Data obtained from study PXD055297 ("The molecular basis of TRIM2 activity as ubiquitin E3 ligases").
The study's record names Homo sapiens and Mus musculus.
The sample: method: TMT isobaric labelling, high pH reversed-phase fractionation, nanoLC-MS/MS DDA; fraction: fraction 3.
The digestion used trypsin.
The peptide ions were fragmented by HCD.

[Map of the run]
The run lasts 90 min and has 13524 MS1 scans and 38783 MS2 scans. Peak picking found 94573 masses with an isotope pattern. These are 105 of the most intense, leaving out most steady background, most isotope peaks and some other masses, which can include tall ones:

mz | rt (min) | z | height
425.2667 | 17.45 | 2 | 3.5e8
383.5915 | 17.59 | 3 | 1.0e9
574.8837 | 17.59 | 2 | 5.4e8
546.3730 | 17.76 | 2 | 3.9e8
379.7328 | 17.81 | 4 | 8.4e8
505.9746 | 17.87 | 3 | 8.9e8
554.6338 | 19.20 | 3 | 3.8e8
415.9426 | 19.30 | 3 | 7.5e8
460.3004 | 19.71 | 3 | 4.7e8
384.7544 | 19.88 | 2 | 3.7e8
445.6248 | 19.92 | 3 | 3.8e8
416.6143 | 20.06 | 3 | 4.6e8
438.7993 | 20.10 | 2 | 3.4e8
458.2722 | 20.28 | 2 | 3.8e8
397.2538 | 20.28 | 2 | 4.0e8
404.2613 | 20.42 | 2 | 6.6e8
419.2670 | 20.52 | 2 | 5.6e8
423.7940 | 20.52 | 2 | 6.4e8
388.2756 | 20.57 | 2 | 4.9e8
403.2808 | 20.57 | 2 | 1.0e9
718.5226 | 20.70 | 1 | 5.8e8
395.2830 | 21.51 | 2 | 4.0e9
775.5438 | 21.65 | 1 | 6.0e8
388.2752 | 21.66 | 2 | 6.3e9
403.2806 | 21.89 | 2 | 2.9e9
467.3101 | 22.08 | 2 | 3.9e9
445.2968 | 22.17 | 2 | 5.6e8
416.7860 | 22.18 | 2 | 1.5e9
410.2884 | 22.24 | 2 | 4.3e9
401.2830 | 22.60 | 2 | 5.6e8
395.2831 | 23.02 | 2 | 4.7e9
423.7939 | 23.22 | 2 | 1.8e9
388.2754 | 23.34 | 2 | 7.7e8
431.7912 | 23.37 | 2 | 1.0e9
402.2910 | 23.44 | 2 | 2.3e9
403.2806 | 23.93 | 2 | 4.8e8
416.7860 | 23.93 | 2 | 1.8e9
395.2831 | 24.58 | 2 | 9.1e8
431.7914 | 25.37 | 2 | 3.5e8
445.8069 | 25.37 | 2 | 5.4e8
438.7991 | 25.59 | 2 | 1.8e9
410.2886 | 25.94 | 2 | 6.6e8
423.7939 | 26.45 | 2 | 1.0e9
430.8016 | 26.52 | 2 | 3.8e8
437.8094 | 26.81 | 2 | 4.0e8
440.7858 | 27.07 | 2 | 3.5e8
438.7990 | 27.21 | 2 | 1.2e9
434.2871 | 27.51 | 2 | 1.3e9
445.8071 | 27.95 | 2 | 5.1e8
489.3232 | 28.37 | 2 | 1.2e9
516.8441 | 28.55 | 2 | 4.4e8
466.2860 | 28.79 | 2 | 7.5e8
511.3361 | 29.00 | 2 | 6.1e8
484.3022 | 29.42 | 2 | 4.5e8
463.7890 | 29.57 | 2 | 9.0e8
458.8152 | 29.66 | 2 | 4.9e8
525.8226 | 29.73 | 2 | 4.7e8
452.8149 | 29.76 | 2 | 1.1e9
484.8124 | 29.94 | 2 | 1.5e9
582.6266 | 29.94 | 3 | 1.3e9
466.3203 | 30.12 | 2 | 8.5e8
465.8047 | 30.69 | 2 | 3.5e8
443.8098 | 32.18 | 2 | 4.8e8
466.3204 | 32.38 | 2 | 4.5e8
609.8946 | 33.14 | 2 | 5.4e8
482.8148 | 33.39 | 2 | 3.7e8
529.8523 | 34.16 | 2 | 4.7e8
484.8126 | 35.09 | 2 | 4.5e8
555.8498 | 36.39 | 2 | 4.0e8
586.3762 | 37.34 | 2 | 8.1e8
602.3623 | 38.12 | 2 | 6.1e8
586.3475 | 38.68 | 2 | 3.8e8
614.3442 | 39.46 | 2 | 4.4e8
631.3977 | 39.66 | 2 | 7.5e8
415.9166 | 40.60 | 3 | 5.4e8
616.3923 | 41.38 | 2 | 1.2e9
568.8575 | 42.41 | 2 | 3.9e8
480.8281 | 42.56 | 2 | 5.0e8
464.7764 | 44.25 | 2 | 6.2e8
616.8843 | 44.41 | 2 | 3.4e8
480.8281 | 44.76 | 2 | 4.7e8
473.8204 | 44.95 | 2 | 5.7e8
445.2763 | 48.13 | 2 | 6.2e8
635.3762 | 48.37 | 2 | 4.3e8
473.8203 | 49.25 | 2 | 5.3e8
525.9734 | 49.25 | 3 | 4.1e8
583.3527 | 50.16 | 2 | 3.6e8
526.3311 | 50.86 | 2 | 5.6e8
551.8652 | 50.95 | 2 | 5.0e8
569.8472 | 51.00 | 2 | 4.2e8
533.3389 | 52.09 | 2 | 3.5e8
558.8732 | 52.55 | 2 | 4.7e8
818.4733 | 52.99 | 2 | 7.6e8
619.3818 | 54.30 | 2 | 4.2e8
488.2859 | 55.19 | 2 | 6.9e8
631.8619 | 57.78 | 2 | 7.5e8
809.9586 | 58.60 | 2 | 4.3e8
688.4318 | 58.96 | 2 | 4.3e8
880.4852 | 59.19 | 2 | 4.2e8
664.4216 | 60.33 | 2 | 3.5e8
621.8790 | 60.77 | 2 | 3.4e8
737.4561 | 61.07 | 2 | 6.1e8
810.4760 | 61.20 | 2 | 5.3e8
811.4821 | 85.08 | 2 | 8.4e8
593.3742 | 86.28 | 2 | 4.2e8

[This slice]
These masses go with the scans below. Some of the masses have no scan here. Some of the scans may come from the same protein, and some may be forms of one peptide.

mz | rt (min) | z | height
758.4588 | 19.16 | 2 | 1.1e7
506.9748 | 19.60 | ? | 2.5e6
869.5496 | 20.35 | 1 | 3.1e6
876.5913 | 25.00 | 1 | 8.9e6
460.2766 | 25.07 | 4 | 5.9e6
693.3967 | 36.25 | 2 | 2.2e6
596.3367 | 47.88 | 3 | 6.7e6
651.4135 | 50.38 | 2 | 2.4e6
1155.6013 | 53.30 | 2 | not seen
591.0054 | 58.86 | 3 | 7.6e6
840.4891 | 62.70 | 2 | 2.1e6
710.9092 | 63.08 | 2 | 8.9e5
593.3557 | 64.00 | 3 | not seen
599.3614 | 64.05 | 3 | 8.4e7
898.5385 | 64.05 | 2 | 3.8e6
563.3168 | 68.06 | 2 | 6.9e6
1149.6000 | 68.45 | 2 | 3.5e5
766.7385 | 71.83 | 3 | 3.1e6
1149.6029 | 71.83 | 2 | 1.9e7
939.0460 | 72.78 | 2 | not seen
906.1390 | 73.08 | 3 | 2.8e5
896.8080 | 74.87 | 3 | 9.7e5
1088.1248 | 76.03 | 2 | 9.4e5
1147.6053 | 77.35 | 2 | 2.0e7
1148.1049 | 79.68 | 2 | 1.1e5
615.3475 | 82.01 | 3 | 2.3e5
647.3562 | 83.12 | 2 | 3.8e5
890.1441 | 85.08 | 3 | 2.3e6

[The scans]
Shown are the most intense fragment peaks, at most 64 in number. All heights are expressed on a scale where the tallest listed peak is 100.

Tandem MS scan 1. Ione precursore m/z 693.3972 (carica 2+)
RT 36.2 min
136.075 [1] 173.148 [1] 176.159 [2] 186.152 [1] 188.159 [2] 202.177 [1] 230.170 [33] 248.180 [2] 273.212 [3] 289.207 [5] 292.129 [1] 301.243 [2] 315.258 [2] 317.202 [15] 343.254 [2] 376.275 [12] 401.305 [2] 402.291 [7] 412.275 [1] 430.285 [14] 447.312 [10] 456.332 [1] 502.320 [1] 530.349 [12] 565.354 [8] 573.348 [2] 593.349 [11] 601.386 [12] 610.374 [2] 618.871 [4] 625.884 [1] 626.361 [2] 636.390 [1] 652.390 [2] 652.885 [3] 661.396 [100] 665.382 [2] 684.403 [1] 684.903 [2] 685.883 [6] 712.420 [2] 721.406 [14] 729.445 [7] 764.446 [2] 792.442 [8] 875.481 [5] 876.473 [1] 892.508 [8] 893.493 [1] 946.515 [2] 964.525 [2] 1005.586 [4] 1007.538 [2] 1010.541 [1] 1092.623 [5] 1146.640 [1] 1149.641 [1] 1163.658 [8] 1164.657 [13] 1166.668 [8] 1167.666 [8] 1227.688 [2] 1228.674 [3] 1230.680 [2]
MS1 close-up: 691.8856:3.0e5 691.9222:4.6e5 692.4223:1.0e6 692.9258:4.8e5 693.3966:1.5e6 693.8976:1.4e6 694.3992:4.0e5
Fragment annotation:
- 376.28: y1
- 447.31: y2
- 665.38: y4
- 317.20: b1
- 430.29: b2
- 593.35: b3
- 721.41: b4
- 792.44: b5
- 530.35: y3-CH4SO
- 601.39: y4-CH4SO
- 729.45: y5-CH4SO
- 892.51: y6-CH4SO
- 1005.59: y7-CH4SO
- 412.28: b2-H2O
- 875.48: b6-CH4SO
- 946.52: b7-CH4SO
- 289.21: a1
- 402.29: a2
- 565.35: a3
- 764.45: a5
- 661.40: p-CH4SO^2
- 136.08: Imm-Y
- 230.17: whole tag
Possible identities:
#1 [TMT6plex]-SLYQAM[Oxidation]AK[TMT6plex]: 0.99

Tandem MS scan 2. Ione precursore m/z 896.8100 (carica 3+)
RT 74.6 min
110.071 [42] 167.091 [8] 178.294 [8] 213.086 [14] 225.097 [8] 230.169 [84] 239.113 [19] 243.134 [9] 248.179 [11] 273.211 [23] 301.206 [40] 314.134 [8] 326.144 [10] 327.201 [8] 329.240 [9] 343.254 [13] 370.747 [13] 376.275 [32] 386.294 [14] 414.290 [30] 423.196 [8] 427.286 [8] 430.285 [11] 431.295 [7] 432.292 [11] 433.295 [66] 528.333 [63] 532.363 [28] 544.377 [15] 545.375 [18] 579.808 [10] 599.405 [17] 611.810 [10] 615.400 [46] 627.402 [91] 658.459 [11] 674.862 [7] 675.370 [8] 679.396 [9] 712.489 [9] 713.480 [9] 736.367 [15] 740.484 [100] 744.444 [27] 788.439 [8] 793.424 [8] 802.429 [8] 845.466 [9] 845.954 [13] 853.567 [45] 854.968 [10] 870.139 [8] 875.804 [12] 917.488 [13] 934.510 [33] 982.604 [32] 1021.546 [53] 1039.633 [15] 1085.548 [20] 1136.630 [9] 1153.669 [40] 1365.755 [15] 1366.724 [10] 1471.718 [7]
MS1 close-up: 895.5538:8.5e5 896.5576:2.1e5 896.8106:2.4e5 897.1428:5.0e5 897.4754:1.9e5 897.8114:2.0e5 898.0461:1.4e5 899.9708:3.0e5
Fragment annotation:
- 376.28: y1
- 433.30: y2
- 532.36: y3
- 679.40: y4
- 1085.55: y7
- 611.81: y8^2
- 301.21: b1
- 414.29: b2
- 528.33: b3
- 627.40: b4
- 740.48: b5
- 853.57: b6
- 982.60: b7
- 1039.63: b8
- 1153.67: b9
- 1365.76: b11
- 802.43: b13^2
- 845.95: b14^2
- 615.40: y4-CH4SO
- 744.44: y5-CH4SO
- 934.51: y6-CH4SO
- 1021.55: y7-CH4SO
- 579.81: y8-CH4SO^2
- 793.42: b13-H2O^2
- 273.21: a1
- 386.29: a2
- 599.41: a4
- 712.49: a5
- 213.09: internal-PD
- 225.10: internal-HS
- 239.11: internal-TH
- 243.13: internal-LE
- 314.13: internal-PDT
- 326.14: internal-THS
- 327.20: internal-INV
- 110.07: Imm-H
- 230.17: whole tag
Possible identities:
#1 [TMT6plex]-AINVLLEGNPDTHSW[Trp->Kynurenin]EM[Oxidation]VGK[TMT6plex]: 0.85

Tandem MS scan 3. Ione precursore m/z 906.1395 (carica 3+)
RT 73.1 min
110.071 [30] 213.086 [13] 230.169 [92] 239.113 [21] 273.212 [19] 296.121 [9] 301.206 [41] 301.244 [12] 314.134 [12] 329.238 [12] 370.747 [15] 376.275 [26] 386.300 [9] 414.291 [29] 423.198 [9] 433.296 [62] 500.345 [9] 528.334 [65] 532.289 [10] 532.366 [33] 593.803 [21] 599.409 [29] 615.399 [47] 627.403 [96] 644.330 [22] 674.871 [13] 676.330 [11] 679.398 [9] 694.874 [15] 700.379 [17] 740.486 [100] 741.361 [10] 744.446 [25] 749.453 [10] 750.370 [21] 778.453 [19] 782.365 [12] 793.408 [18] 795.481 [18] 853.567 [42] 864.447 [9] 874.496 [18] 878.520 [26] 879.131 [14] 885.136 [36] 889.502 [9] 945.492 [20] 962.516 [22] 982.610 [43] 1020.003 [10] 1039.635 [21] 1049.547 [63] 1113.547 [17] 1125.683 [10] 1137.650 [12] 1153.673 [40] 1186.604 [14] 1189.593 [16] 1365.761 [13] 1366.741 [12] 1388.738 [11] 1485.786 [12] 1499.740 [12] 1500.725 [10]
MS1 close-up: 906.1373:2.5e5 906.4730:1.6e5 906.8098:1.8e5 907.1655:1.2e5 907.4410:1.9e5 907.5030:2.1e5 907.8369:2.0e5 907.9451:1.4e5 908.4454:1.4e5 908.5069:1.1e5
Against scan 2, this peptide measures about 27.99 Da heavier. Shared peaks include that scan's b7, b8, b9, b11, y1, y2, y3 and y4. Shifted by that mass: that scan's y7 to 1113.55.
Fragment annotation:
- 376.28: y1
- 433.30: y2
- 532.37: y3
- 679.40: y4
- 1113.55: y7
- 676.33: y9^2
- 782.37: y11^2
- 301.21: b1
- 414.29: b2
- 528.33: b3
- 627.40: b4
- 740.49: b5
- 853.57: b6
- 982.61: b7
- 1039.64: b8
- 1153.67: b9
- 1365.76: b11
- 615.40: y4-CH4SO
- 744.45: y5-CH4SO
- 962.52: y6-CH4SO
- 1049.55: y7-CH4SO
- 1186.60: y8-CH4SO
- 644.33: y9-CH4SO^2
- 750.37: y11-CH4SO^2
- 273.21: a1
- 386.30: a2
- 500.35: a3
- 599.41: a4
- 1125.68: a9
- 213.09: internal-PD
- 239.11: internal-TH
- 296.12: internal-PDT-H2O
- 314.13: internal-PDT
- 110.07: Imm-H
- 230.17: whole tag
Possible identities:
#1 [TMT6plex]-AINVLLEGNPDTHSW[Dioxidation]EM[Oxidation]VGK[TMT6plex]: 0.85

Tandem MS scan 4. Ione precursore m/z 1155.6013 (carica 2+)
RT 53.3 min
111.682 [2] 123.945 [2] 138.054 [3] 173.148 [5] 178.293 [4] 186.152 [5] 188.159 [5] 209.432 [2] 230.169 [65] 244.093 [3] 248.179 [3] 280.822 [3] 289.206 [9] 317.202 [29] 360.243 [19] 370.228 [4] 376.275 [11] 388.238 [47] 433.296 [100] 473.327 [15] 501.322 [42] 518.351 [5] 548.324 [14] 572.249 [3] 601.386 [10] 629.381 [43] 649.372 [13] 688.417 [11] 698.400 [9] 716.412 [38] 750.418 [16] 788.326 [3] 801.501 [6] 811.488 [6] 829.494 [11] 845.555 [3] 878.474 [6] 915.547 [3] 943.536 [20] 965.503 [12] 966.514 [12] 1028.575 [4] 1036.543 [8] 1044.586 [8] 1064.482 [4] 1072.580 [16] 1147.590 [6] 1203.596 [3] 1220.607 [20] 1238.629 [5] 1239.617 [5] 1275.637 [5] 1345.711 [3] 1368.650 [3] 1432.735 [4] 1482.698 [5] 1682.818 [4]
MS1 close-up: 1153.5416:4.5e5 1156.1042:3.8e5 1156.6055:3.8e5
Fragment annotation:
- 376.28: y1
- 433.30: y2
- 548.32: y3
- 649.37: y4
- 750.42: y5
- 878.47: y6
- 965.50: y7
- 1036.54: y8
- 1238.63: y9
- 317.20: b1
- 388.24: b2
- 501.32: b3
- 629.38: b4
- 716.41: b5
- 829.49: b6
- 943.54: b7
- 1072.58: b8
- 1432.74: b11
- 1220.61: y9-H2O
- 370.23: b2-H2O
- 698.40: b5-H2O
- 811.49: b6-H2O
- 289.21: a1
- 360.24: a2
- 473.33: a3
- 601.39: a4
- 688.42: a5
- 801.50: a6
- 915.55: a7
- 1044.59: a8
- 244.09: internal-NE
- 230.17: whole tag
- 966.51: y7+i
Possible identities:
#1 [TMT6plex]-SALQSINEW[Oxidation]ASQTTDGK[TMT6plex]: 0.90

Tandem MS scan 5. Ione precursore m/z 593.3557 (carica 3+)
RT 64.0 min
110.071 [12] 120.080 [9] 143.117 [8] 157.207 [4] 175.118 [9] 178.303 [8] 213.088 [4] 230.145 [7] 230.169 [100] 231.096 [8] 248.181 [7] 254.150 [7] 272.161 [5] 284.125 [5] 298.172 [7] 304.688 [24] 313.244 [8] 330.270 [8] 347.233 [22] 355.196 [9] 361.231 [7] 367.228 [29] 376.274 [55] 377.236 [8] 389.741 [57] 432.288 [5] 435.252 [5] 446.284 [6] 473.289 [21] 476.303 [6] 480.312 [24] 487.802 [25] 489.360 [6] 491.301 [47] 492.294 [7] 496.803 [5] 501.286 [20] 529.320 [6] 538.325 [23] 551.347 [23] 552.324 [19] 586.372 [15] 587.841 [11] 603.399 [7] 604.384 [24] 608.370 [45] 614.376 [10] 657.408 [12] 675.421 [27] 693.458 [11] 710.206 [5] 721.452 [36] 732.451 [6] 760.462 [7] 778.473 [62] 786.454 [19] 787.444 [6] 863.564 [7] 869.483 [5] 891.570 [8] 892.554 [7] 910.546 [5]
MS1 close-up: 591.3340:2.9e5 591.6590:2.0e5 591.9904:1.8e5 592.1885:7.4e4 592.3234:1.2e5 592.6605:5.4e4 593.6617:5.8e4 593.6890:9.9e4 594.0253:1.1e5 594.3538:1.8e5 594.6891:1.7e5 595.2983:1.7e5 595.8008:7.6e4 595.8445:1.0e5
Fragment annotation:
- 376.27: y1
- 491.30: y2
- 604.38: y3
- 675.42: y4
- 367.23: b1
- 480.31: b2
- 551.35: b3
- 608.37: b4
- 304.69: b4^2
- 721.45: b5
- 361.23: b5^2
- 778.47: b6
- 389.74: b6^2
- 446.28: b7^2
- 487.80: b8^2
- 552.32: b9^2
- 587.84: b10^2
- 473.29: y2-H2O
- 586.37: y3-H2O
- 657.41: y4-H2O
- 786.45: y5-H2O
- 787.44: y5-NH3
- 869.48: y6-H2O
- 435.25: y6-H2O^2
- 760.46: b6-H2O
- 693.46: a5
- 213.09: internal-T[Dehydrated]E
- 254.15: internal-GLT[Dehydrated]
- 284.13: internal-T[Dehydrated]EA
- 110.07: Imm-H
- 230.17: whole tag
Possible identities:
#1 [TMT6plex]-HLAGLGLT[Dehydrated]EAIDK[TMT6plex]: 0.70
#2 [TMT6plex]-HLAGLGLTE[Dehydrated]AIDK[TMT6plex]: 0.20

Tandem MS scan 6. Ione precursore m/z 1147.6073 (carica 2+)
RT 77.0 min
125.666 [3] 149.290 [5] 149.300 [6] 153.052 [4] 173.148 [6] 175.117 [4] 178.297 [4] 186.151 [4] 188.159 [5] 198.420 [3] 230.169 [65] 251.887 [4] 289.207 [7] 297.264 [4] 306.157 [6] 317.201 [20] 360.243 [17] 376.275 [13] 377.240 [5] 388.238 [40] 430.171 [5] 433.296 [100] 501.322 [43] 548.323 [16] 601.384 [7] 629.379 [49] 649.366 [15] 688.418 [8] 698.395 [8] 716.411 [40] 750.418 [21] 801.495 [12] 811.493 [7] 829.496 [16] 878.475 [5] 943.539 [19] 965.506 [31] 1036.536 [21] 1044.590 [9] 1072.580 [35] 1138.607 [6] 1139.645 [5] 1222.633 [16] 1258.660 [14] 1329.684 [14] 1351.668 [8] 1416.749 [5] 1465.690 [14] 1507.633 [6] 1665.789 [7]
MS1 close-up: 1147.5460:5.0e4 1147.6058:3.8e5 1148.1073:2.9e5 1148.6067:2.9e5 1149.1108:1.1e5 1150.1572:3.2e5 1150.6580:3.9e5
Against scan 4, the neutral mass is about 15.99 Da lighter. Recurring here: scan 4's y1, y2, y3, y4, y5, y6, y7 and y8. Shifted by that mass: scan 4's y9 to 1222.63.
Fragment annotation:
- 376.28: y1
- 433.30: y2
- 548.32: y3
- 649.37: y4
- 750.42: y5
- 878.48: y6
- 965.51: y7
- 1036.54: y8
- 1222.63: y9
- 1351.67: y10
- 317.20: b1
- 388.24: b2
- 501.32: b3
- 629.38: b4
- 716.41: b5
- 829.50: b6
- 943.54: b7
- 1072.58: b8
- 1258.66: b9
- 1329.68: b10
- 698.40: b5-H2O
- 289.21: a1
- 360.24: a2
- 601.38: a4
- 688.42: a5
- 801.50: a6
- 1044.59: a8
- 1138.61: p-H2O^2
- 430.17: internal-NEW
- 230.17: whole tag
Possible identities:
#1 [TMT6plex]-SALQSINEWASQTTDGK[TMT6plex]: 0.99

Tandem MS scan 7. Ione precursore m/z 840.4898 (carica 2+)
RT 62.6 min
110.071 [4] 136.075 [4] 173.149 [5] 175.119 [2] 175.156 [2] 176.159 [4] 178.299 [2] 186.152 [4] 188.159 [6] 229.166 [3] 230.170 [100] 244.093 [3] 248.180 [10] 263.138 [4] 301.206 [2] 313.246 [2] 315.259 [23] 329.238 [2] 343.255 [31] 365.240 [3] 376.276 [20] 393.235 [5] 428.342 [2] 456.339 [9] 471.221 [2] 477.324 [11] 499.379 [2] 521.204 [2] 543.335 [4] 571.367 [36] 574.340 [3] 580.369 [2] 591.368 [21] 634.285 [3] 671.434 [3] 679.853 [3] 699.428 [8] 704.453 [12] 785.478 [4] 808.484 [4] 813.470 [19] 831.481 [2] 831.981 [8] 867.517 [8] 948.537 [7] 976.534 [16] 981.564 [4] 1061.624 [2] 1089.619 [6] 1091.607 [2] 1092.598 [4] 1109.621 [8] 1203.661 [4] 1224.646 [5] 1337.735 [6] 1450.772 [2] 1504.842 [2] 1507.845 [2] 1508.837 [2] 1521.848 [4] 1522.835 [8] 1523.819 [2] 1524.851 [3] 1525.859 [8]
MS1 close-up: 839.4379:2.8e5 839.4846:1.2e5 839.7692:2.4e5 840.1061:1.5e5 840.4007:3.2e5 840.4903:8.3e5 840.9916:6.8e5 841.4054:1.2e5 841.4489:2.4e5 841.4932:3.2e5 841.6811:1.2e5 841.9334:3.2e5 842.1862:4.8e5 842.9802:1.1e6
Fragment annotation:
- 376.28: y1
- 477.32: y2
- 591.37: y3
- 704.45: y4
- 867.52: y5
- 981.56: y6
- 1109.62: y7
- 1224.65: y8
- 1337.74: y9
- 343.26: b1
- 456.34: b2
- 571.37: b3
- 699.43: b4
- 813.47: b5
- 976.53: b6
- 1089.62: b7
- 1203.66: b8
- 574.34: y3-NH3
- 1091.61: y7-H2O
- 1092.60: y7-NH3
- 315.26: a1
- 428.34: a2
- 671.43: a4
- 785.48: a5
- 948.54: a6
- 1061.62: a7
- 831.48: p-H2O^2
- 831.98: p-NH3^2
- 244.09: internal-DQ
- 471.22: internal-LDQN
- 521.20: internal-DQNY
- 136.08: Imm-Y
- 230.17: whole tag
Possible identities:
#1 [TMT6plex]-ILDQNYINTK[TMT6plex]: 0.99

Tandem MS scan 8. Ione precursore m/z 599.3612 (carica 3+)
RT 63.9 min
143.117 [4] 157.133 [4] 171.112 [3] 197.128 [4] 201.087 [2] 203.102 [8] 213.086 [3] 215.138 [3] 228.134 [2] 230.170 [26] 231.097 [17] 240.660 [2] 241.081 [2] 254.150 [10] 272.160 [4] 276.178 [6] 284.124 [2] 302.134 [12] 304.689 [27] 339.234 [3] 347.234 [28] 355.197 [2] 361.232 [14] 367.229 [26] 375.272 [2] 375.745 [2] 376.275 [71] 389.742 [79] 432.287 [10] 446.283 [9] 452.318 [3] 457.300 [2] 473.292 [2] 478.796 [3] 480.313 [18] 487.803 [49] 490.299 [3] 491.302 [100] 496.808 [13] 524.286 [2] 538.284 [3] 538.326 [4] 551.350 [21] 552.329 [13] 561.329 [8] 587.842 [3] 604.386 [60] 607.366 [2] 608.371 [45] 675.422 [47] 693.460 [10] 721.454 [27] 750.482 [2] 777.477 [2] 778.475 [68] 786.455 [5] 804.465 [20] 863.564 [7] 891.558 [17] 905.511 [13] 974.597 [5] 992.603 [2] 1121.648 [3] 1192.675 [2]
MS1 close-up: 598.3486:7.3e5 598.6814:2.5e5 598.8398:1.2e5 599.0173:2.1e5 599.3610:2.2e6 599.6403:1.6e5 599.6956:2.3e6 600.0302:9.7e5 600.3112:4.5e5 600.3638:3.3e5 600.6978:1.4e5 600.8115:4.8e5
Fragment annotation:
- 376.28: y1
- 491.30: y2
- 604.39: y3
- 675.42: y4
- 804.47: y5
- 905.51: y6
- 367.23: b1
- 480.31: b2
- 240.66: b2^2
- 551.35: b3
- 276.18: b3^2
- 608.37: b4
- 304.69: b4^2
- 721.45: b5
- 361.23: b5^2
- 778.48: b6
- 389.74: b6^2
- 891.56: b7
- 446.28: b7^2
- 992.60: b8
- 496.81: b8^2
- 1121.65: b9
- 561.33: b9^2
- 473.29: y2-H2O
- 786.46: y5-H2O
- 974.60: b8-H2O
- 487.80: b8-H2O^2
- 552.33: b9-H2O^2
- 587.84: b10-H2O^2
- 339.23: a1
- 452.32: a2
- 693.46: a5
- 750.48: a6
- 863.56: a7
- 143.12: internal-GL-CO
- 171.11: internal-GL
- 197.13: internal-LT-H2O
- 201.09: internal-EA
- 203.10: internal-TE-CO
- 213.09: internal-TE-H2O
- 215.14: internal-LT
- 228.13: internal-GLG
- 231.10: internal-TE
- 254.15: internal-GLT-H2O
- 272.16: internal-GLT
- 284.12: internal-TEA-H2O
- 302.13: internal-TEA
- 230.17: whole tag
Possible identities:
#1 [TMT6plex]-HLAGLGLTEAIDK[TMT6plex]: 0.99

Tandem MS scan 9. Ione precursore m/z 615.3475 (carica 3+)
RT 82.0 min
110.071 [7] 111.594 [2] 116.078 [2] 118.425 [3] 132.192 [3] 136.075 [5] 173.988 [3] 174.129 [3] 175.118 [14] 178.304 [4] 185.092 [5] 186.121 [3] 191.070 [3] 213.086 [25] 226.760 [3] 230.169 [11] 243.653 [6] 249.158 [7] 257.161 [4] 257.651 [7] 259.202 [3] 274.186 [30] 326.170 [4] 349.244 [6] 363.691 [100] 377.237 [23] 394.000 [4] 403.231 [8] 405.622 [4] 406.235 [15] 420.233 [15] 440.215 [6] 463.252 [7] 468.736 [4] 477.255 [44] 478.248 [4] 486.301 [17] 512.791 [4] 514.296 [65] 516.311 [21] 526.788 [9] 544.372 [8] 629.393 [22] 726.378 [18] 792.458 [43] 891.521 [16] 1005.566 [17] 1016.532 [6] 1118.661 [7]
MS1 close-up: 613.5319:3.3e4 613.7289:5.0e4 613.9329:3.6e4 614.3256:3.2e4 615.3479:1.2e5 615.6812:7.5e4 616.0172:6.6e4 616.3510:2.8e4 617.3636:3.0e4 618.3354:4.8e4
Fragment annotation:
- 175.12: y1
- 274.19: y2
- 403.23: y3
- 516.31: y4
- 629.39: y5
- 792.46: y6
- 891.52: y7
- 1005.57: y8
- 1118.66: y9
- 377.24: b1
- 514.30: b2
- 257.65: b2^2
- 726.38: b4
- 363.69: b4^2
- 420.23: b5^2
- 477.26: b6^2
- 526.79: b7^2
- 257.16: y2-NH3
- 468.74: b6-NH3^2
- 349.24: a1
- 486.30: a2
- 185.09: internal-PD-CO
- 213.09: internal-PD
- 326.17: internal-PDI
- 440.22: internal-PDIN
- 110.07: Imm-H
- 136.08: Imm-Y
- 230.17: whole tag
Possible identities:
#1 [TMT6plex]-FHPDINVYIIEVR: 0.99

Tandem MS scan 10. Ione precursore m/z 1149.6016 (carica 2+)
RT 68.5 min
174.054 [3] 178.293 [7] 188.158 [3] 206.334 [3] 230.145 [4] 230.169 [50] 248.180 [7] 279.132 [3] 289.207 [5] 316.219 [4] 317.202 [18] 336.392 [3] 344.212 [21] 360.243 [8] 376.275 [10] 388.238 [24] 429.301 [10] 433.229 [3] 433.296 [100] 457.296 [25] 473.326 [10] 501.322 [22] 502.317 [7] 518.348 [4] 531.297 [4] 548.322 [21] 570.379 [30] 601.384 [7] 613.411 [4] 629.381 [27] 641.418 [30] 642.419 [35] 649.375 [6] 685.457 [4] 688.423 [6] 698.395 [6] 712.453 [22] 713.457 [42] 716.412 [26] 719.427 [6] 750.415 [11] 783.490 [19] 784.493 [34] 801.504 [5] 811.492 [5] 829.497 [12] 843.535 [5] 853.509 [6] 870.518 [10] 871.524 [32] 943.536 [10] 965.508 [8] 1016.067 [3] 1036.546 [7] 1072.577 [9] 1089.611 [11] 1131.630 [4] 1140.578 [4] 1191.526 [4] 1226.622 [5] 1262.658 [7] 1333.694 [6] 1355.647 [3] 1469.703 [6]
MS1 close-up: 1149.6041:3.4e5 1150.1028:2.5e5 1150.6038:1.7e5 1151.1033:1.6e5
Against scan 6, this peptide measures about 3.99 Da heavier. The peaks in common include scan 6's b8, y1, y2, y3, y4, y5, y7 and y8. Moved by the same mass: that scan's b9 to 1262.66, b10 to 1333.69, y9 to 1226.62.
Fragment annotation:
- 376.28: y1
- 433.30: y2
- 548.32: y3
- 649.38: y4
- 750.42: y5
- 965.51: y7
- 1036.55: y8
- 1226.62: y9
- 1469.70: y11
- 317.20: b1
- 388.24: b2
- 501.32: b3
- 629.38: b4
- 716.41: b5
- 829.50: b6
- 943.54: b7
- 1072.58: b8
- 1262.66: b9
- 1333.69: b10
- 531.30: y3-NH3
- 698.40: b5-H2O
- 811.49: b6-H2O
- 289.21: a1
- 360.24: a2
- 473.33: a3
- 601.38: a4
- 801.50: a6
- 230.17: whole tag
Possible identities:
#1 [TMT6plex]-SALQSINEW[Trp->Kynurenin]ASQTTDGK[TMT6plex]: 0.90

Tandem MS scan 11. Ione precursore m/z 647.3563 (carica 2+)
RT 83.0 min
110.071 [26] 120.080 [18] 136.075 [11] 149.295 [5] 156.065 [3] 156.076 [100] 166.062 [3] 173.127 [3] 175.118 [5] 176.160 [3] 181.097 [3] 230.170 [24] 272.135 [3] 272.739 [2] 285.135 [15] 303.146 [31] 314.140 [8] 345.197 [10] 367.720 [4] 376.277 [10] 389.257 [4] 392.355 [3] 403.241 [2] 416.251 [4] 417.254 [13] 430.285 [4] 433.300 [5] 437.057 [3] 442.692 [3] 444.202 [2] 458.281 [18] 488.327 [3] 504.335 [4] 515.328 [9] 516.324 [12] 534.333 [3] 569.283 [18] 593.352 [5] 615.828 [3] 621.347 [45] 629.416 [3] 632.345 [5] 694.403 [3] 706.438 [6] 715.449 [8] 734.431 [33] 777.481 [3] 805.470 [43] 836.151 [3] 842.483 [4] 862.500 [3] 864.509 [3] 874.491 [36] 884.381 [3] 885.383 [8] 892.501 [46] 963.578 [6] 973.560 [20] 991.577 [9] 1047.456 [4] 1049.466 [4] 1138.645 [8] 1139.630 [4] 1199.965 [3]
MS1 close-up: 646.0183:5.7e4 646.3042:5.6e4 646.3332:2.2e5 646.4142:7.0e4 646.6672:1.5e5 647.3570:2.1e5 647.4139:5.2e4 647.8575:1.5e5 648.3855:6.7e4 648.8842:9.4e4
Fragment annotation:
- 156.08: y1
- 303.15: y2
- 345.20: b1
- 458.28: b2
- 621.35: b3
- 734.43: b4
- 805.47: b5
- 892.50: b6
- 991.58: b7
- 1138.65: b8
- 285.14: y2-H2O
- 874.49: b6-H2O
- 973.56: b7-H2O
- 430.29: a2
- 593.35: a3
- 706.44: a4
- 864.51: a6
- 963.58: a7
- 110.07: Imm-H
- 120.08: Imm-F
- 136.08: Imm-Y
- 230.17: whole tag
Possible identities:
#1 [TMT6plex]-DLYLASVFH: 0.99

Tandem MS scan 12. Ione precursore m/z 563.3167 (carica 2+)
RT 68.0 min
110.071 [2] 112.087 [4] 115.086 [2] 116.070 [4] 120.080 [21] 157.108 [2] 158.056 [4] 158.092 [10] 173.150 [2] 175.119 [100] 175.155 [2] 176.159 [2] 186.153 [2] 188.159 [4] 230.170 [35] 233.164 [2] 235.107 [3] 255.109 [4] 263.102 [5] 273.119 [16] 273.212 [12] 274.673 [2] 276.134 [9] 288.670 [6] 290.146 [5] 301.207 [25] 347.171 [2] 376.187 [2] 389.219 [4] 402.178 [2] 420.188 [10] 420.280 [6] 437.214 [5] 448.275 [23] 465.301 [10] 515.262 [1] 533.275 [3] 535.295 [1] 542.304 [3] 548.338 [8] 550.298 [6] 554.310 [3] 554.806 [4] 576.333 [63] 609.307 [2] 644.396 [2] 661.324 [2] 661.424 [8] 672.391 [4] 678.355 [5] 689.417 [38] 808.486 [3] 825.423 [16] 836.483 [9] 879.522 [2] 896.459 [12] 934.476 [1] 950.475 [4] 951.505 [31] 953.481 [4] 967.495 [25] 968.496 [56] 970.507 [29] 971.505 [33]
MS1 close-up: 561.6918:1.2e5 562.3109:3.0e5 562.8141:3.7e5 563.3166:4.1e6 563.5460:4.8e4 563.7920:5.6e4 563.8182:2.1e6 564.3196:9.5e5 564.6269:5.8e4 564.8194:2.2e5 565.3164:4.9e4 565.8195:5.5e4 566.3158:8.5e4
Fragment annotation:
- 175.12: y1
- 290.15: y2
- 437.21: y3
- 550.30: y4
- 678.36: y5
- 825.42: y6
- 301.21: b1
- 448.28: b2
- 576.33: b3
- 689.42: b4
- 836.48: b5
- 951.51: b6
- 157.11: y1-H2O
- 158.09: y1-NH3
- 273.12: y2-NH3
- 420.19: y3-NH3
- 533.28: y4-NH3
- 661.32: y5-NH3
- 672.39: b4-NH3
- 273.21: a1
- 420.28: a2
- 548.34: a3
- 661.42: a4
- 808.49: a5
- 554.31: p-H2O^2
- 554.81: p-NH3^2
- 235.11: internal-FD-CO
- 263.10: internal-FD
- 276.13: internal-FQ
- 376.19: internal-LFD
- 389.22: internal-FQL
- 112.09: Imm-R-NH3
- 120.08: Imm-F
- 230.17: whole tag
Possible identities:
#1 [TMT6plex]-AFQLFDR: 0.99

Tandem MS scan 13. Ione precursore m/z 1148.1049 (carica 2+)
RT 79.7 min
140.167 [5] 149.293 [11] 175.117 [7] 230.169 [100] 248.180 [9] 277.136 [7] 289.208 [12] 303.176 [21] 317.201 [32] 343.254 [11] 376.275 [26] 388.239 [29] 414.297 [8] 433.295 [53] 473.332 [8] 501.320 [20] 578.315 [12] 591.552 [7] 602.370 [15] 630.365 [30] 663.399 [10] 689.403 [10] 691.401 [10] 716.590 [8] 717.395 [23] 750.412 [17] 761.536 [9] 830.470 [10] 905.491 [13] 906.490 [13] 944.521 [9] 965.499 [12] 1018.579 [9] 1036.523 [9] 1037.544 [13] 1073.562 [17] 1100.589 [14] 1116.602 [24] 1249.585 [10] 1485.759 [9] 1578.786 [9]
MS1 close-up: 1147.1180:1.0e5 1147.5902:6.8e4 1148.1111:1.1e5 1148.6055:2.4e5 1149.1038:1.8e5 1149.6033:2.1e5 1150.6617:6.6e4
Relative to scan 6, the neutral mass is about 1.00 Da heavier. Recurring here: scan 6's b1, b2, b3, y1, y2, y5 and y7. Moved by the same mass: that scan's b4 to 630.37, b5 to 717.40, b7 to 944.52, b8 to 1073.56.
Fragment annotation:
- 376.28: y1
- 433.30: y2
- 750.41: y5
- 965.50: y7
- 1578.79: y12
- 317.20: b1
- 388.24: b2
- 501.32: b3
- 630.37: b4
- 717.40: b5
- 830.47: b6
- 944.52: b7
- 1073.56: b8
- 289.21: a1
- 473.33: a3
- 602.37: a4
- 689.40: a5
- 230.17: whole tag
Possible identities:
#1 [TMT6plex]-SALQ[Deamidated]SINEWASQTTDGK[TMT6plex]: 0.90

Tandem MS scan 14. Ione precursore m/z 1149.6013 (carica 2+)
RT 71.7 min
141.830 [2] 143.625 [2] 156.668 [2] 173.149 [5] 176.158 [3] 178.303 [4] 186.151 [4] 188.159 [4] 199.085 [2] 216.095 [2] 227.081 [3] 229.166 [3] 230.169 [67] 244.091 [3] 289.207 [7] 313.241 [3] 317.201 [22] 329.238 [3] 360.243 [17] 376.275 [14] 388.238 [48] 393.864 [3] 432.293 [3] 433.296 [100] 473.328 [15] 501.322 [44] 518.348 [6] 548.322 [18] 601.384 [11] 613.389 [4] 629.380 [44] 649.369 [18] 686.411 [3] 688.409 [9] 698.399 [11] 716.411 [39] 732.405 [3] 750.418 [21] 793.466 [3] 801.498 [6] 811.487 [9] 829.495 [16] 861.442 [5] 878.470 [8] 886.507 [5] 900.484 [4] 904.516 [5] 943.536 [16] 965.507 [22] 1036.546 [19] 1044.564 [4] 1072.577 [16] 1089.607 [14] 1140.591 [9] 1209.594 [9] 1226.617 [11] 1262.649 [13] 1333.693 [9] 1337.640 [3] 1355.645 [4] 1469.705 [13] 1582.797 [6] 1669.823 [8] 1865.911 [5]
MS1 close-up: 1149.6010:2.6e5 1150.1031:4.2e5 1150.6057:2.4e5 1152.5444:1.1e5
The same precursor as scan 10, but 3 min later. Recurring here: scan 10's y2, y3, y4, y5, y7, y8, y9 and y11.
Fragment annotation:
- 376.28: y1
- 433.30: y2
- 548.32: y3
- 649.37: y4
- 750.42: y5
- 878.47: y6
- 965.51: y7
- 1036.55: y8
- 1226.62: y9
- 1469.71: y11
- 1582.80: y12
- 1669.82: y13
- 317.20: b1
- 388.24: b2
- 501.32: b3
- 629.38: b4
- 716.41: b5
- 829.50: b6
- 943.54: b7
- 1072.58: b8
- 1262.65: b9
- 1333.69: b10
- 1865.91: b15
- 732.41: y5-H2O
- 861.44: y6-NH3
- 1209.59: y9-NH3
- 1337.64: y10-H2O
- 698.40: b5-H2O
- 811.49: b6-H2O
- 289.21: a1
- 360.24: a2
- 473.33: a3
- 601.38: a4
- 801.50: a6
- 1140.59: p-H2O^2
- 216.10: internal-QS
- 244.09: internal-NE
- 230.17: whole tag
Possible identities:
#1 [TMT6plex]-SALQSINEW[Trp->Kynurenin]ASQTTDGK[TMT6plex]: 0.90

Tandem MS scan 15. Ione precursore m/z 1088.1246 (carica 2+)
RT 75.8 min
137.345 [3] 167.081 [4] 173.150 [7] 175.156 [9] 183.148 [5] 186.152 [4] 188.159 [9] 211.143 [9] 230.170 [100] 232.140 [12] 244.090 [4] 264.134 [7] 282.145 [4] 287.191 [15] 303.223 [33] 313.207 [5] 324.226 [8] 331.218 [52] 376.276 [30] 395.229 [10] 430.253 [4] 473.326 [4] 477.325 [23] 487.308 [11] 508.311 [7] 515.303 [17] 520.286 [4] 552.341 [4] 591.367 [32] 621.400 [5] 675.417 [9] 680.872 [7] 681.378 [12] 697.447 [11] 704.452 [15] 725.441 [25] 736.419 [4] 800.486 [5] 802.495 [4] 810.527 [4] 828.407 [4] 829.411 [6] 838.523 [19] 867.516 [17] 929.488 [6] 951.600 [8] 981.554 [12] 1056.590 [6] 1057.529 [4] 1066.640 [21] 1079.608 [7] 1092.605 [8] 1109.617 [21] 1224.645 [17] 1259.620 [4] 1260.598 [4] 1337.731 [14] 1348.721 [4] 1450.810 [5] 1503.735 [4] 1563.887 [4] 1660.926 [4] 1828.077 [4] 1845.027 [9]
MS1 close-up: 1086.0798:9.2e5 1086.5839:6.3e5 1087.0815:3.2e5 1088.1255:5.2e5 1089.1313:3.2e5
Compared with scan 7, the neutral mass is about 495.27 Da heavier. The peaks in common include that scan's y2, y3, y4, y5, y6, y7, y8 and y9. Moved by the same mass: that scan's b1 to 838.52 (b6 here), b2 to 951.60 (b7 here), b3 to 1066.64 (b8 here).
Fragment annotation:
- 376.28: y1
- 477.33: y2
- 591.37: y3
- 704.45: y4
- 867.52: y5
- 981.55: y6
- 1109.62: y7
- 1224.65: y8
- 1337.73: y9
- 1450.81: y10
- 1563.89: y11
- 1845.03: y14
- 331.22: b1
- 515.30: b3
- 725.44: b5
- 838.52: b6
- 951.60: b7
- 1066.64: b8
- 303.22: a1
- 487.31: a3
- 697.45: a5
- 810.53: a6
- 1079.61: p-NH3^2
- 183.15: internal-PL-CO
- 211.14: internal-PL
- 264.13: internal-PSP-H2O
- 282.15: internal-PSP
- 324.23: internal-PLI
- 395.23: internal-PSPL
- 508.31: internal-PSPLI
- 552.34: internal-PLILD
- 621.40: internal-PSPLIL
- 230.17: whole tag
Possible identities:
#1 [TMT6plex]-TPSPLILDQNYINTK[TMT6plex]: 0.99

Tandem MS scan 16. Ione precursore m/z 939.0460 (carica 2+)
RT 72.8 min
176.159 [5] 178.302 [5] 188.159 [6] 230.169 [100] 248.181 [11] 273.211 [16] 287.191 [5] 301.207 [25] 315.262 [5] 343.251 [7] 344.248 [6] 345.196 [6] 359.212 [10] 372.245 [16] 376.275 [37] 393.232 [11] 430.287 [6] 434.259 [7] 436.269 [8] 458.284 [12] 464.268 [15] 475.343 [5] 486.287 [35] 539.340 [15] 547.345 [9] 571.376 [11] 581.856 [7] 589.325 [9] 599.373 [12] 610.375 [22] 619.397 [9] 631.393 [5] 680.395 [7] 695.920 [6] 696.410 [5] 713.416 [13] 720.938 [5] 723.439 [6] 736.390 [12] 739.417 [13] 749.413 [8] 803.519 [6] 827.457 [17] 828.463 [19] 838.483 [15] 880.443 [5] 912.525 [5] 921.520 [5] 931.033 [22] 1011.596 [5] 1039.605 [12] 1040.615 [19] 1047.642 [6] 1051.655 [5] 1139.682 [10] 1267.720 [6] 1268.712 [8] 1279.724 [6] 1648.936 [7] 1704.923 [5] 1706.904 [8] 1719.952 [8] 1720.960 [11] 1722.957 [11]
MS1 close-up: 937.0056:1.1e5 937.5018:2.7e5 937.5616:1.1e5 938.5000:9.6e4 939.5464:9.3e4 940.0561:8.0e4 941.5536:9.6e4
Fragment annotation:
- 376.28: y1
- 539.34: y2
- 610.38: y3
- 739.42: y4
- 838.48: y5
- 696.41: y10^2
- 301.21: b1
- 372.25: b2
- 486.29: b3
- 599.37: b4
- 713.42: b5
- 827.46: b6
- 1039.61: b8
- 1267.72: b10
- 273.21: a1
- 344.25: a2
- 571.38: a4
- 230.17: whole tag
- 1268.71: b10+i
Possible identities:
#1 [TMT6plex]-AANLNNLVVEAYK[TMT6plex]: 0.99

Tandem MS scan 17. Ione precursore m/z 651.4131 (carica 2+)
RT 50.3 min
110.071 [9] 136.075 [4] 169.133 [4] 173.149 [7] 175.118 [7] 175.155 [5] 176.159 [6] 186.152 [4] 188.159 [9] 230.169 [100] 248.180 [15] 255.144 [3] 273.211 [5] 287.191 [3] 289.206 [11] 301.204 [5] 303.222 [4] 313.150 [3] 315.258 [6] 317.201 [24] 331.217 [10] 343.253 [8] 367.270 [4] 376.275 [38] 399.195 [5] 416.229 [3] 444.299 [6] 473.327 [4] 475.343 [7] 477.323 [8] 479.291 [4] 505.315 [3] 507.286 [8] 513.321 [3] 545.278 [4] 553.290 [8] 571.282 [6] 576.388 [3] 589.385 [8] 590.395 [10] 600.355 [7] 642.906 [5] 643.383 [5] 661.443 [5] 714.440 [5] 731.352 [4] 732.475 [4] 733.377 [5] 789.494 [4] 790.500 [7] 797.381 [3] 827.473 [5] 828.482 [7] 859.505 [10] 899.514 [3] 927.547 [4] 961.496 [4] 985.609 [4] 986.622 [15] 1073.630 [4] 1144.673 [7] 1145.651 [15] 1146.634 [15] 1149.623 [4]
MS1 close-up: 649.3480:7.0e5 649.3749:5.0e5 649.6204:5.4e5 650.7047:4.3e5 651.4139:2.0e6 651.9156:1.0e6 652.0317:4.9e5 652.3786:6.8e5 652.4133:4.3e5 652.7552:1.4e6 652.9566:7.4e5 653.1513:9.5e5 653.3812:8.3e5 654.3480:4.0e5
Fragment annotation:
- 376.28: y1
- 475.34: y2
- 589.39: y3
- 789.49: y5
- 317.20: b1
- 513.32: b3
- 600.36: b4
- 827.47: b6
- 289.21: a1
- 230.17: whole tag
Possible identities:
#1 [TMT6plex]-SPVSINVK[TMT6plex]: 0.99

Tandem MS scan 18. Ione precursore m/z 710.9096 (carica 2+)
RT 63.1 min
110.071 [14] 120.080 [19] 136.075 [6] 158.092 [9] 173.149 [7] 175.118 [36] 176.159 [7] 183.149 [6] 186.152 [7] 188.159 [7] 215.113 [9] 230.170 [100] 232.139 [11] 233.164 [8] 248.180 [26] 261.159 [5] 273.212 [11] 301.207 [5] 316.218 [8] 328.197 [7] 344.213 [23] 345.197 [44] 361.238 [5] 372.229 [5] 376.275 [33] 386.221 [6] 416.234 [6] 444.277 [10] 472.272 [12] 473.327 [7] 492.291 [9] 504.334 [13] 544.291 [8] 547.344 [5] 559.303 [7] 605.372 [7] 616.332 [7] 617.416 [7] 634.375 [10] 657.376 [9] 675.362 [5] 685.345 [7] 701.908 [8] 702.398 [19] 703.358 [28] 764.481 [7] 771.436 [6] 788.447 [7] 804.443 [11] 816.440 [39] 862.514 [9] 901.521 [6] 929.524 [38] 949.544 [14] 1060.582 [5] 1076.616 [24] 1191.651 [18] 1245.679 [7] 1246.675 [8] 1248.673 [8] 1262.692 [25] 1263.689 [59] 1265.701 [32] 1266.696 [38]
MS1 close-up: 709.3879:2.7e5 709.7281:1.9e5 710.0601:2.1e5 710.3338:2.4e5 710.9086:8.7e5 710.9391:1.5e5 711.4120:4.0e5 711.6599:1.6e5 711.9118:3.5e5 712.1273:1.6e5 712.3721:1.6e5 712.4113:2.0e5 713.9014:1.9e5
Fragment annotation:
- 175.12: y1
- 232.14: y2
- 492.29: y4
- 605.37: y5
- 862.51: y8
- 949.54: y9
- 344.21: b1
- 472.27: b2
- 559.30: b3
- 616.33: b4
- 703.36: b5
- 816.44: b6
- 929.52: b7
- 158.09: y1-NH3
- 215.11: y2-NH3
- 328.20: y3-NH3
- 1060.58: y10-NH3
- 685.35: b5-H2O
- 316.22: a1
- 444.28: a2
- 675.36: a5
- 788.45: a6
- 701.91: p-H2O^2
- 702.40: p-NH3^2
- 120.08: Imm-F
- 230.17: whole tag
Possible identities:
#1 [TMT6plex]-NQSGSLLFIGR: 0.99

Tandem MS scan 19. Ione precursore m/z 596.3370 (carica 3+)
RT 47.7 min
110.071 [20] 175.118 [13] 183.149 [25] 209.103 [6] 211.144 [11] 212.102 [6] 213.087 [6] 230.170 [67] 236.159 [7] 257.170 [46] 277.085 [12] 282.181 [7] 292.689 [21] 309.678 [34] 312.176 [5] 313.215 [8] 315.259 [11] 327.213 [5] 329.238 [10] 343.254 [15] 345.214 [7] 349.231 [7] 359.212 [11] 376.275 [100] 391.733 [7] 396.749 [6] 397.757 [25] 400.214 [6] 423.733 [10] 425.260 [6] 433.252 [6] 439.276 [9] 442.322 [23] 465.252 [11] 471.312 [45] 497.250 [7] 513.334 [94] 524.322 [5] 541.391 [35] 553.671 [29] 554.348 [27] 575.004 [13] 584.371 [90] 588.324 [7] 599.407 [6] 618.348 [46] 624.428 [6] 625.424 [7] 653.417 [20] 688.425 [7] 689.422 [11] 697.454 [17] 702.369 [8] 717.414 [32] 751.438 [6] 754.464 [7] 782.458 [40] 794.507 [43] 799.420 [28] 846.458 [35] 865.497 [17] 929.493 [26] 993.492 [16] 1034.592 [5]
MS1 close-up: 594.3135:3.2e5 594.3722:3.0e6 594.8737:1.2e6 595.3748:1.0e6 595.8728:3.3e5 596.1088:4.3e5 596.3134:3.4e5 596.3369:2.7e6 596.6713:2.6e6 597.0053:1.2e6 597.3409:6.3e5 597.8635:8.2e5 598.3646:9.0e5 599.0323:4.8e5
Fragment annotation:
- 376.28: y1
- 513.33: y2
- 257.17: y2^2
- 584.37: y3
- 292.69: y3^2
- 697.45: y4
- 349.23: y4^2
- 794.51: y5
- 397.76: y5^2
- 343.25: b1
- 471.31: b2
- 618.35: b3
- 717.41: b4
- 846.46: b5
- 993.49: b6
- 554.35: b3-CH4SO
- 653.42: b4-CH4SO
- 782.46: b5-CH4SO
- 929.49: b6-CH4SO
- 315.26: a1
- 689.42: a4
- 575.00: p-CH4SO^3
- 183.15: internal-PL-CO
- 209.10: internal-AH
- 211.14: internal-PL
- 277.09: internal-EM[Oxidation]
- 282.18: internal-PLA
- 110.07: Imm-H
- 230.17: whole tag
Possible identities:
#1 [TMT6plex]-LQM[Oxidation]VEM[Oxidation]PLAHK[TMT6plex]: 0.99

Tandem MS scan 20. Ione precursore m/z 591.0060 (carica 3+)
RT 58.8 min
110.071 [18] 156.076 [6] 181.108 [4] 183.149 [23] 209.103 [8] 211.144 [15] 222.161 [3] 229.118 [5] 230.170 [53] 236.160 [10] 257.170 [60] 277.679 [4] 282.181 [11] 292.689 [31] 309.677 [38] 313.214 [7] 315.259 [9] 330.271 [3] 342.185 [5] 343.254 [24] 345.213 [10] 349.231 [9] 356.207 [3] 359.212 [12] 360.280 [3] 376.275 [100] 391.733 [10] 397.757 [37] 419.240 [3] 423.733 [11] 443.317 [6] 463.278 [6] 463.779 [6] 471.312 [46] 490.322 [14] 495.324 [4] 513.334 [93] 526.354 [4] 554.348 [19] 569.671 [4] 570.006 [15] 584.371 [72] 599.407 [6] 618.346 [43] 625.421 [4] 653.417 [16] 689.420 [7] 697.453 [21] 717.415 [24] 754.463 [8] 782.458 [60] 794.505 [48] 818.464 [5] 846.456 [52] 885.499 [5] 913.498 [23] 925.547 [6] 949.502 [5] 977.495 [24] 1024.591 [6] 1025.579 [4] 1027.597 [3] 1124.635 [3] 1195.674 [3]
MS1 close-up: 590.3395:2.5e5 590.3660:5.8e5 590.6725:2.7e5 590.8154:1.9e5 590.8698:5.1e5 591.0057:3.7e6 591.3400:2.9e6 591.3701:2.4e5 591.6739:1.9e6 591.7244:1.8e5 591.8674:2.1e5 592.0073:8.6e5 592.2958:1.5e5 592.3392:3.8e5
Relative to scan 19, this peptide measures about 15.99 Da lighter. Shared peaks include that scan's y2, y2^2, y3, y3^2, y4, y4^2, y5 and y5^2. Shifted by that mass: that scan's b6 to 977.50.
Fragment annotation:
- 376.28: y1
- 513.33: y2
- 257.17: y2^2
- 584.37: y3
- 292.69: y3^2
- 697.45: y4
- 349.23: y4^2
- 794.51: y5
- 397.76: y5^2
- 925.55: y6
- 463.28: y6^2
- 343.25: b1
- 471.31: b2
- 618.35: b3
- 717.42: b4
- 846.46: b5
- 977.50: b6
- 495.32: y2-H2O
- 554.35: b3-CH4SO
- 653.42: b4-CH4SO
- 782.46: b5-CH4SO
- 913.50: b6-CH4SO
- 315.26: a1
- 443.32: a2
- 689.42: a4
- 818.46: a5
- 949.50: a6
- 569.67: p-CH4SO^3
- 181.11: internal-AH-CO
- 183.15: internal-PL-CO
- 209.10: internal-AH
- 211.14: internal-PL
- 229.12: internal-VE
- 282.18: internal-PLA
- 342.19: internal-MPL
- 419.24: internal-PLAH
- 110.07: Imm-H
- 230.17: whole tag
- 463.78: y6^2+i
Possible identities:
#1 [TMT6plex]-LQM[Oxidation]VEMPLAHK[TMT6plex]: 0.99

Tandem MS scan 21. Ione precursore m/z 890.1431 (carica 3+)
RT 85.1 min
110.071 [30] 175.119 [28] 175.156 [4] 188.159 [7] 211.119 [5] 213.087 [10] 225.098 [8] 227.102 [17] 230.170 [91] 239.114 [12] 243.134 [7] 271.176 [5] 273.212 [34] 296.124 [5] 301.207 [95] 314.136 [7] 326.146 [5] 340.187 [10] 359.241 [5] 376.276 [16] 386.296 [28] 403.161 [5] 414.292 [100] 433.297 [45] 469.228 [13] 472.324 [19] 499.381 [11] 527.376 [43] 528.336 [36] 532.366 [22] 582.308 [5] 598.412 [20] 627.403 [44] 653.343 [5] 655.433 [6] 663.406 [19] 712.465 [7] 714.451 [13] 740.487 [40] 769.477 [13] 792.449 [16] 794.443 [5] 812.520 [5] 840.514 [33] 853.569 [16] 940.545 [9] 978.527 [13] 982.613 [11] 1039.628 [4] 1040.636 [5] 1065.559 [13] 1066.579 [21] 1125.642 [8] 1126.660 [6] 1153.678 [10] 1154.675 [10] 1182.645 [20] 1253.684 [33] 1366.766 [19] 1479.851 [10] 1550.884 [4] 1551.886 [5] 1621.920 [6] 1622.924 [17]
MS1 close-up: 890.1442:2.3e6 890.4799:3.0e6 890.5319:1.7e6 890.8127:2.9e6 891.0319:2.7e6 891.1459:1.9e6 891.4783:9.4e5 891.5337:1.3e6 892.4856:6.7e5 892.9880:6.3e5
Relative to scan 2, this peptide measures about 20.00 Da lighter. The peaks in common include scan 2's b5, b6, b7, b8, b9, y1, y2 and y3. Moved by the same mass: scan 2's y7 to 1065.56.
Fragment annotation:
- 376.28: y1
- 433.30: y2
- 532.37: y3
- 663.41: y4
- 792.45: y5
- 978.53: y6
- 1065.56: y7
- 301.21: b1
- 414.29: b2
- 528.34: b3
- 627.40: b4
- 740.49: b5
- 853.57: b6
- 982.61: b7
- 1039.63: b8
- 1153.68: b9
- 273.21: a1
- 386.30: a2
- 211.12: internal-TH-CO
- 213.09: internal-PD
- 225.10: internal-HS
- 239.11: internal-TH
- 243.13: internal-LE
- 296.12: internal-PDT-H2O
- 314.14: internal-PDT
- 326.15: internal-THS
- 403.16: internal-SWE
- 110.07: Imm-H
- 230.17: whole tag
- 1040.64: b8+i
- 1154.68: b9+i
Possible identities:
#1 [TMT6plex]-AINVLLEGNPDTHSWEMVGK[TMT6plex]: 0.99
Further peaks fit a co-eluting peptide: [TMT6plex]-ALIAGGGAPEIELALR, 2+, precursor 890.53. Ions: y1 175.12, y3 359.24, y4 472.32, b3 527.38, b4 598.41, b5 655.43, y6 714.45, b7 769.48, b8 840.51, y8 940.55, y12 1182.65, y13 1253.68, y14 1366.77, y15 1479.85

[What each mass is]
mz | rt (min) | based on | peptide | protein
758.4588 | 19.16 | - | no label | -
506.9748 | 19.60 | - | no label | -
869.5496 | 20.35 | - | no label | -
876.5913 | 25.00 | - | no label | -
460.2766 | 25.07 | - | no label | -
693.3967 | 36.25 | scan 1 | [TMT6plex]-SLYQAM[Oxidation]AK[TMT6plex] | Serpinh1
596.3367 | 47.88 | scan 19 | [TMT6plex]-LQM[Oxidation]VEM[Oxidation]PLAHK[TMT6plex] | Serpinh1
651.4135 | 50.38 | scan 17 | [TMT6plex]-SPVSINVK[TMT6plex] | Ccnl1
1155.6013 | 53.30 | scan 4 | [TMT6plex]-SALQSINEW[Oxidation]ASQTTDGK[TMT6plex] | Serpinh1
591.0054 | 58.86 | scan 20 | [TMT6plex]-LQM[Oxidation]VEMPLAHK[TMT6plex] | Serpinh1
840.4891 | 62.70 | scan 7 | [TMT6plex]-ILDQNYINTK[TMT6plex] | Ccnl1
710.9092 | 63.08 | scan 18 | [TMT6plex]-NQSGSLLFIGR | Serpinh1
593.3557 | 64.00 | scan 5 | [TMT6plex]-HLAGLGLT[Dehydrated]EAIDK[TMT6plex] (site uncertain) | Serpinh1
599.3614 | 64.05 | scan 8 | [TMT6plex]-HLAGLGLTEAIDK[TMT6plex] | Serpinh1
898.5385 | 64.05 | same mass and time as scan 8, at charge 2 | [TMT6plex]-HLAGLGLTEAIDK[TMT6plex] | Serpinh1
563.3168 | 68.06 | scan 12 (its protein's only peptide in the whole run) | [TMT6plex]-AFQLFDR | Myl6 (rests on one peptide)
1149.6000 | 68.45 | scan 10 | [TMT6plex]-SALQSINEW[Trp->Kynurenin]ASQTTDGK[TMT6plex] | Serpinh1
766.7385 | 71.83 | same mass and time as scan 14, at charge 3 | [TMT6plex]-SALQSINEW[Trp->Kynurenin]ASQTTDGK[TMT6plex] | Serpinh1
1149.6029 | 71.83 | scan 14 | [TMT6plex]-SALQSINEW[Trp->Kynurenin]ASQTTDGK[TMT6plex] | Serpinh1
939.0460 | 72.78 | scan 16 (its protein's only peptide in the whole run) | [TMT6plex]-AANLNNLVVEAYK[TMT6plex] | Itgb8 (rests on one peptide)
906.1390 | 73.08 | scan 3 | [TMT6plex]-AINVLLEGNPDTHSW[Dioxidation]EM[Oxidation]VGK[TMT6plex] | Ubap2l
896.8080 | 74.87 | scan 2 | [TMT6plex]-AINVLLEGNPDTHSW[Trp->Kynurenin]EM[Oxidation]VGK[TMT6plex] | Ubap2l
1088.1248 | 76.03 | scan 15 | [TMT6plex]-TPSPLILDQNYINTK[TMT6plex] | Ccnl1
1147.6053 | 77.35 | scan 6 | [TMT6plex]-SALQSINEWASQTTDGK[TMT6plex] | Serpinh1
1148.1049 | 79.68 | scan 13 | [TMT6plex]-SALQ[Deamidated]SINEWASQTTDGK[TMT6plex] | Serpinh1
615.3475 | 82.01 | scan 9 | [TMT6plex]-FHPDINVYIIEVR | Vcan
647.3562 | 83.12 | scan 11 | [TMT6plex]-DLYLASVFH | Serpinh1
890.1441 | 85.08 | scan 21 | [TMT6plex]-AINVLLEGNPDTHSWEMVGK[TMT6plex] | Ubap2l

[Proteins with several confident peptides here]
- Scans 1, 4, 5, 6, 8, 10, 11, 13, 14, 18, 19 and 20: 6 peptides of Serpin H1 (Serpinh1, P19324). These scans cover residues 52-59, 167-183, 252-262, 319-331, 344-352 and 394-404 of its 417 residues.
- Scans 7, 15 and 17: 3 peptides of Cyclin-L1 (Ccnl1, Q52KE7). These scans cover residues 170-184 and 358-365 of its 532 residues.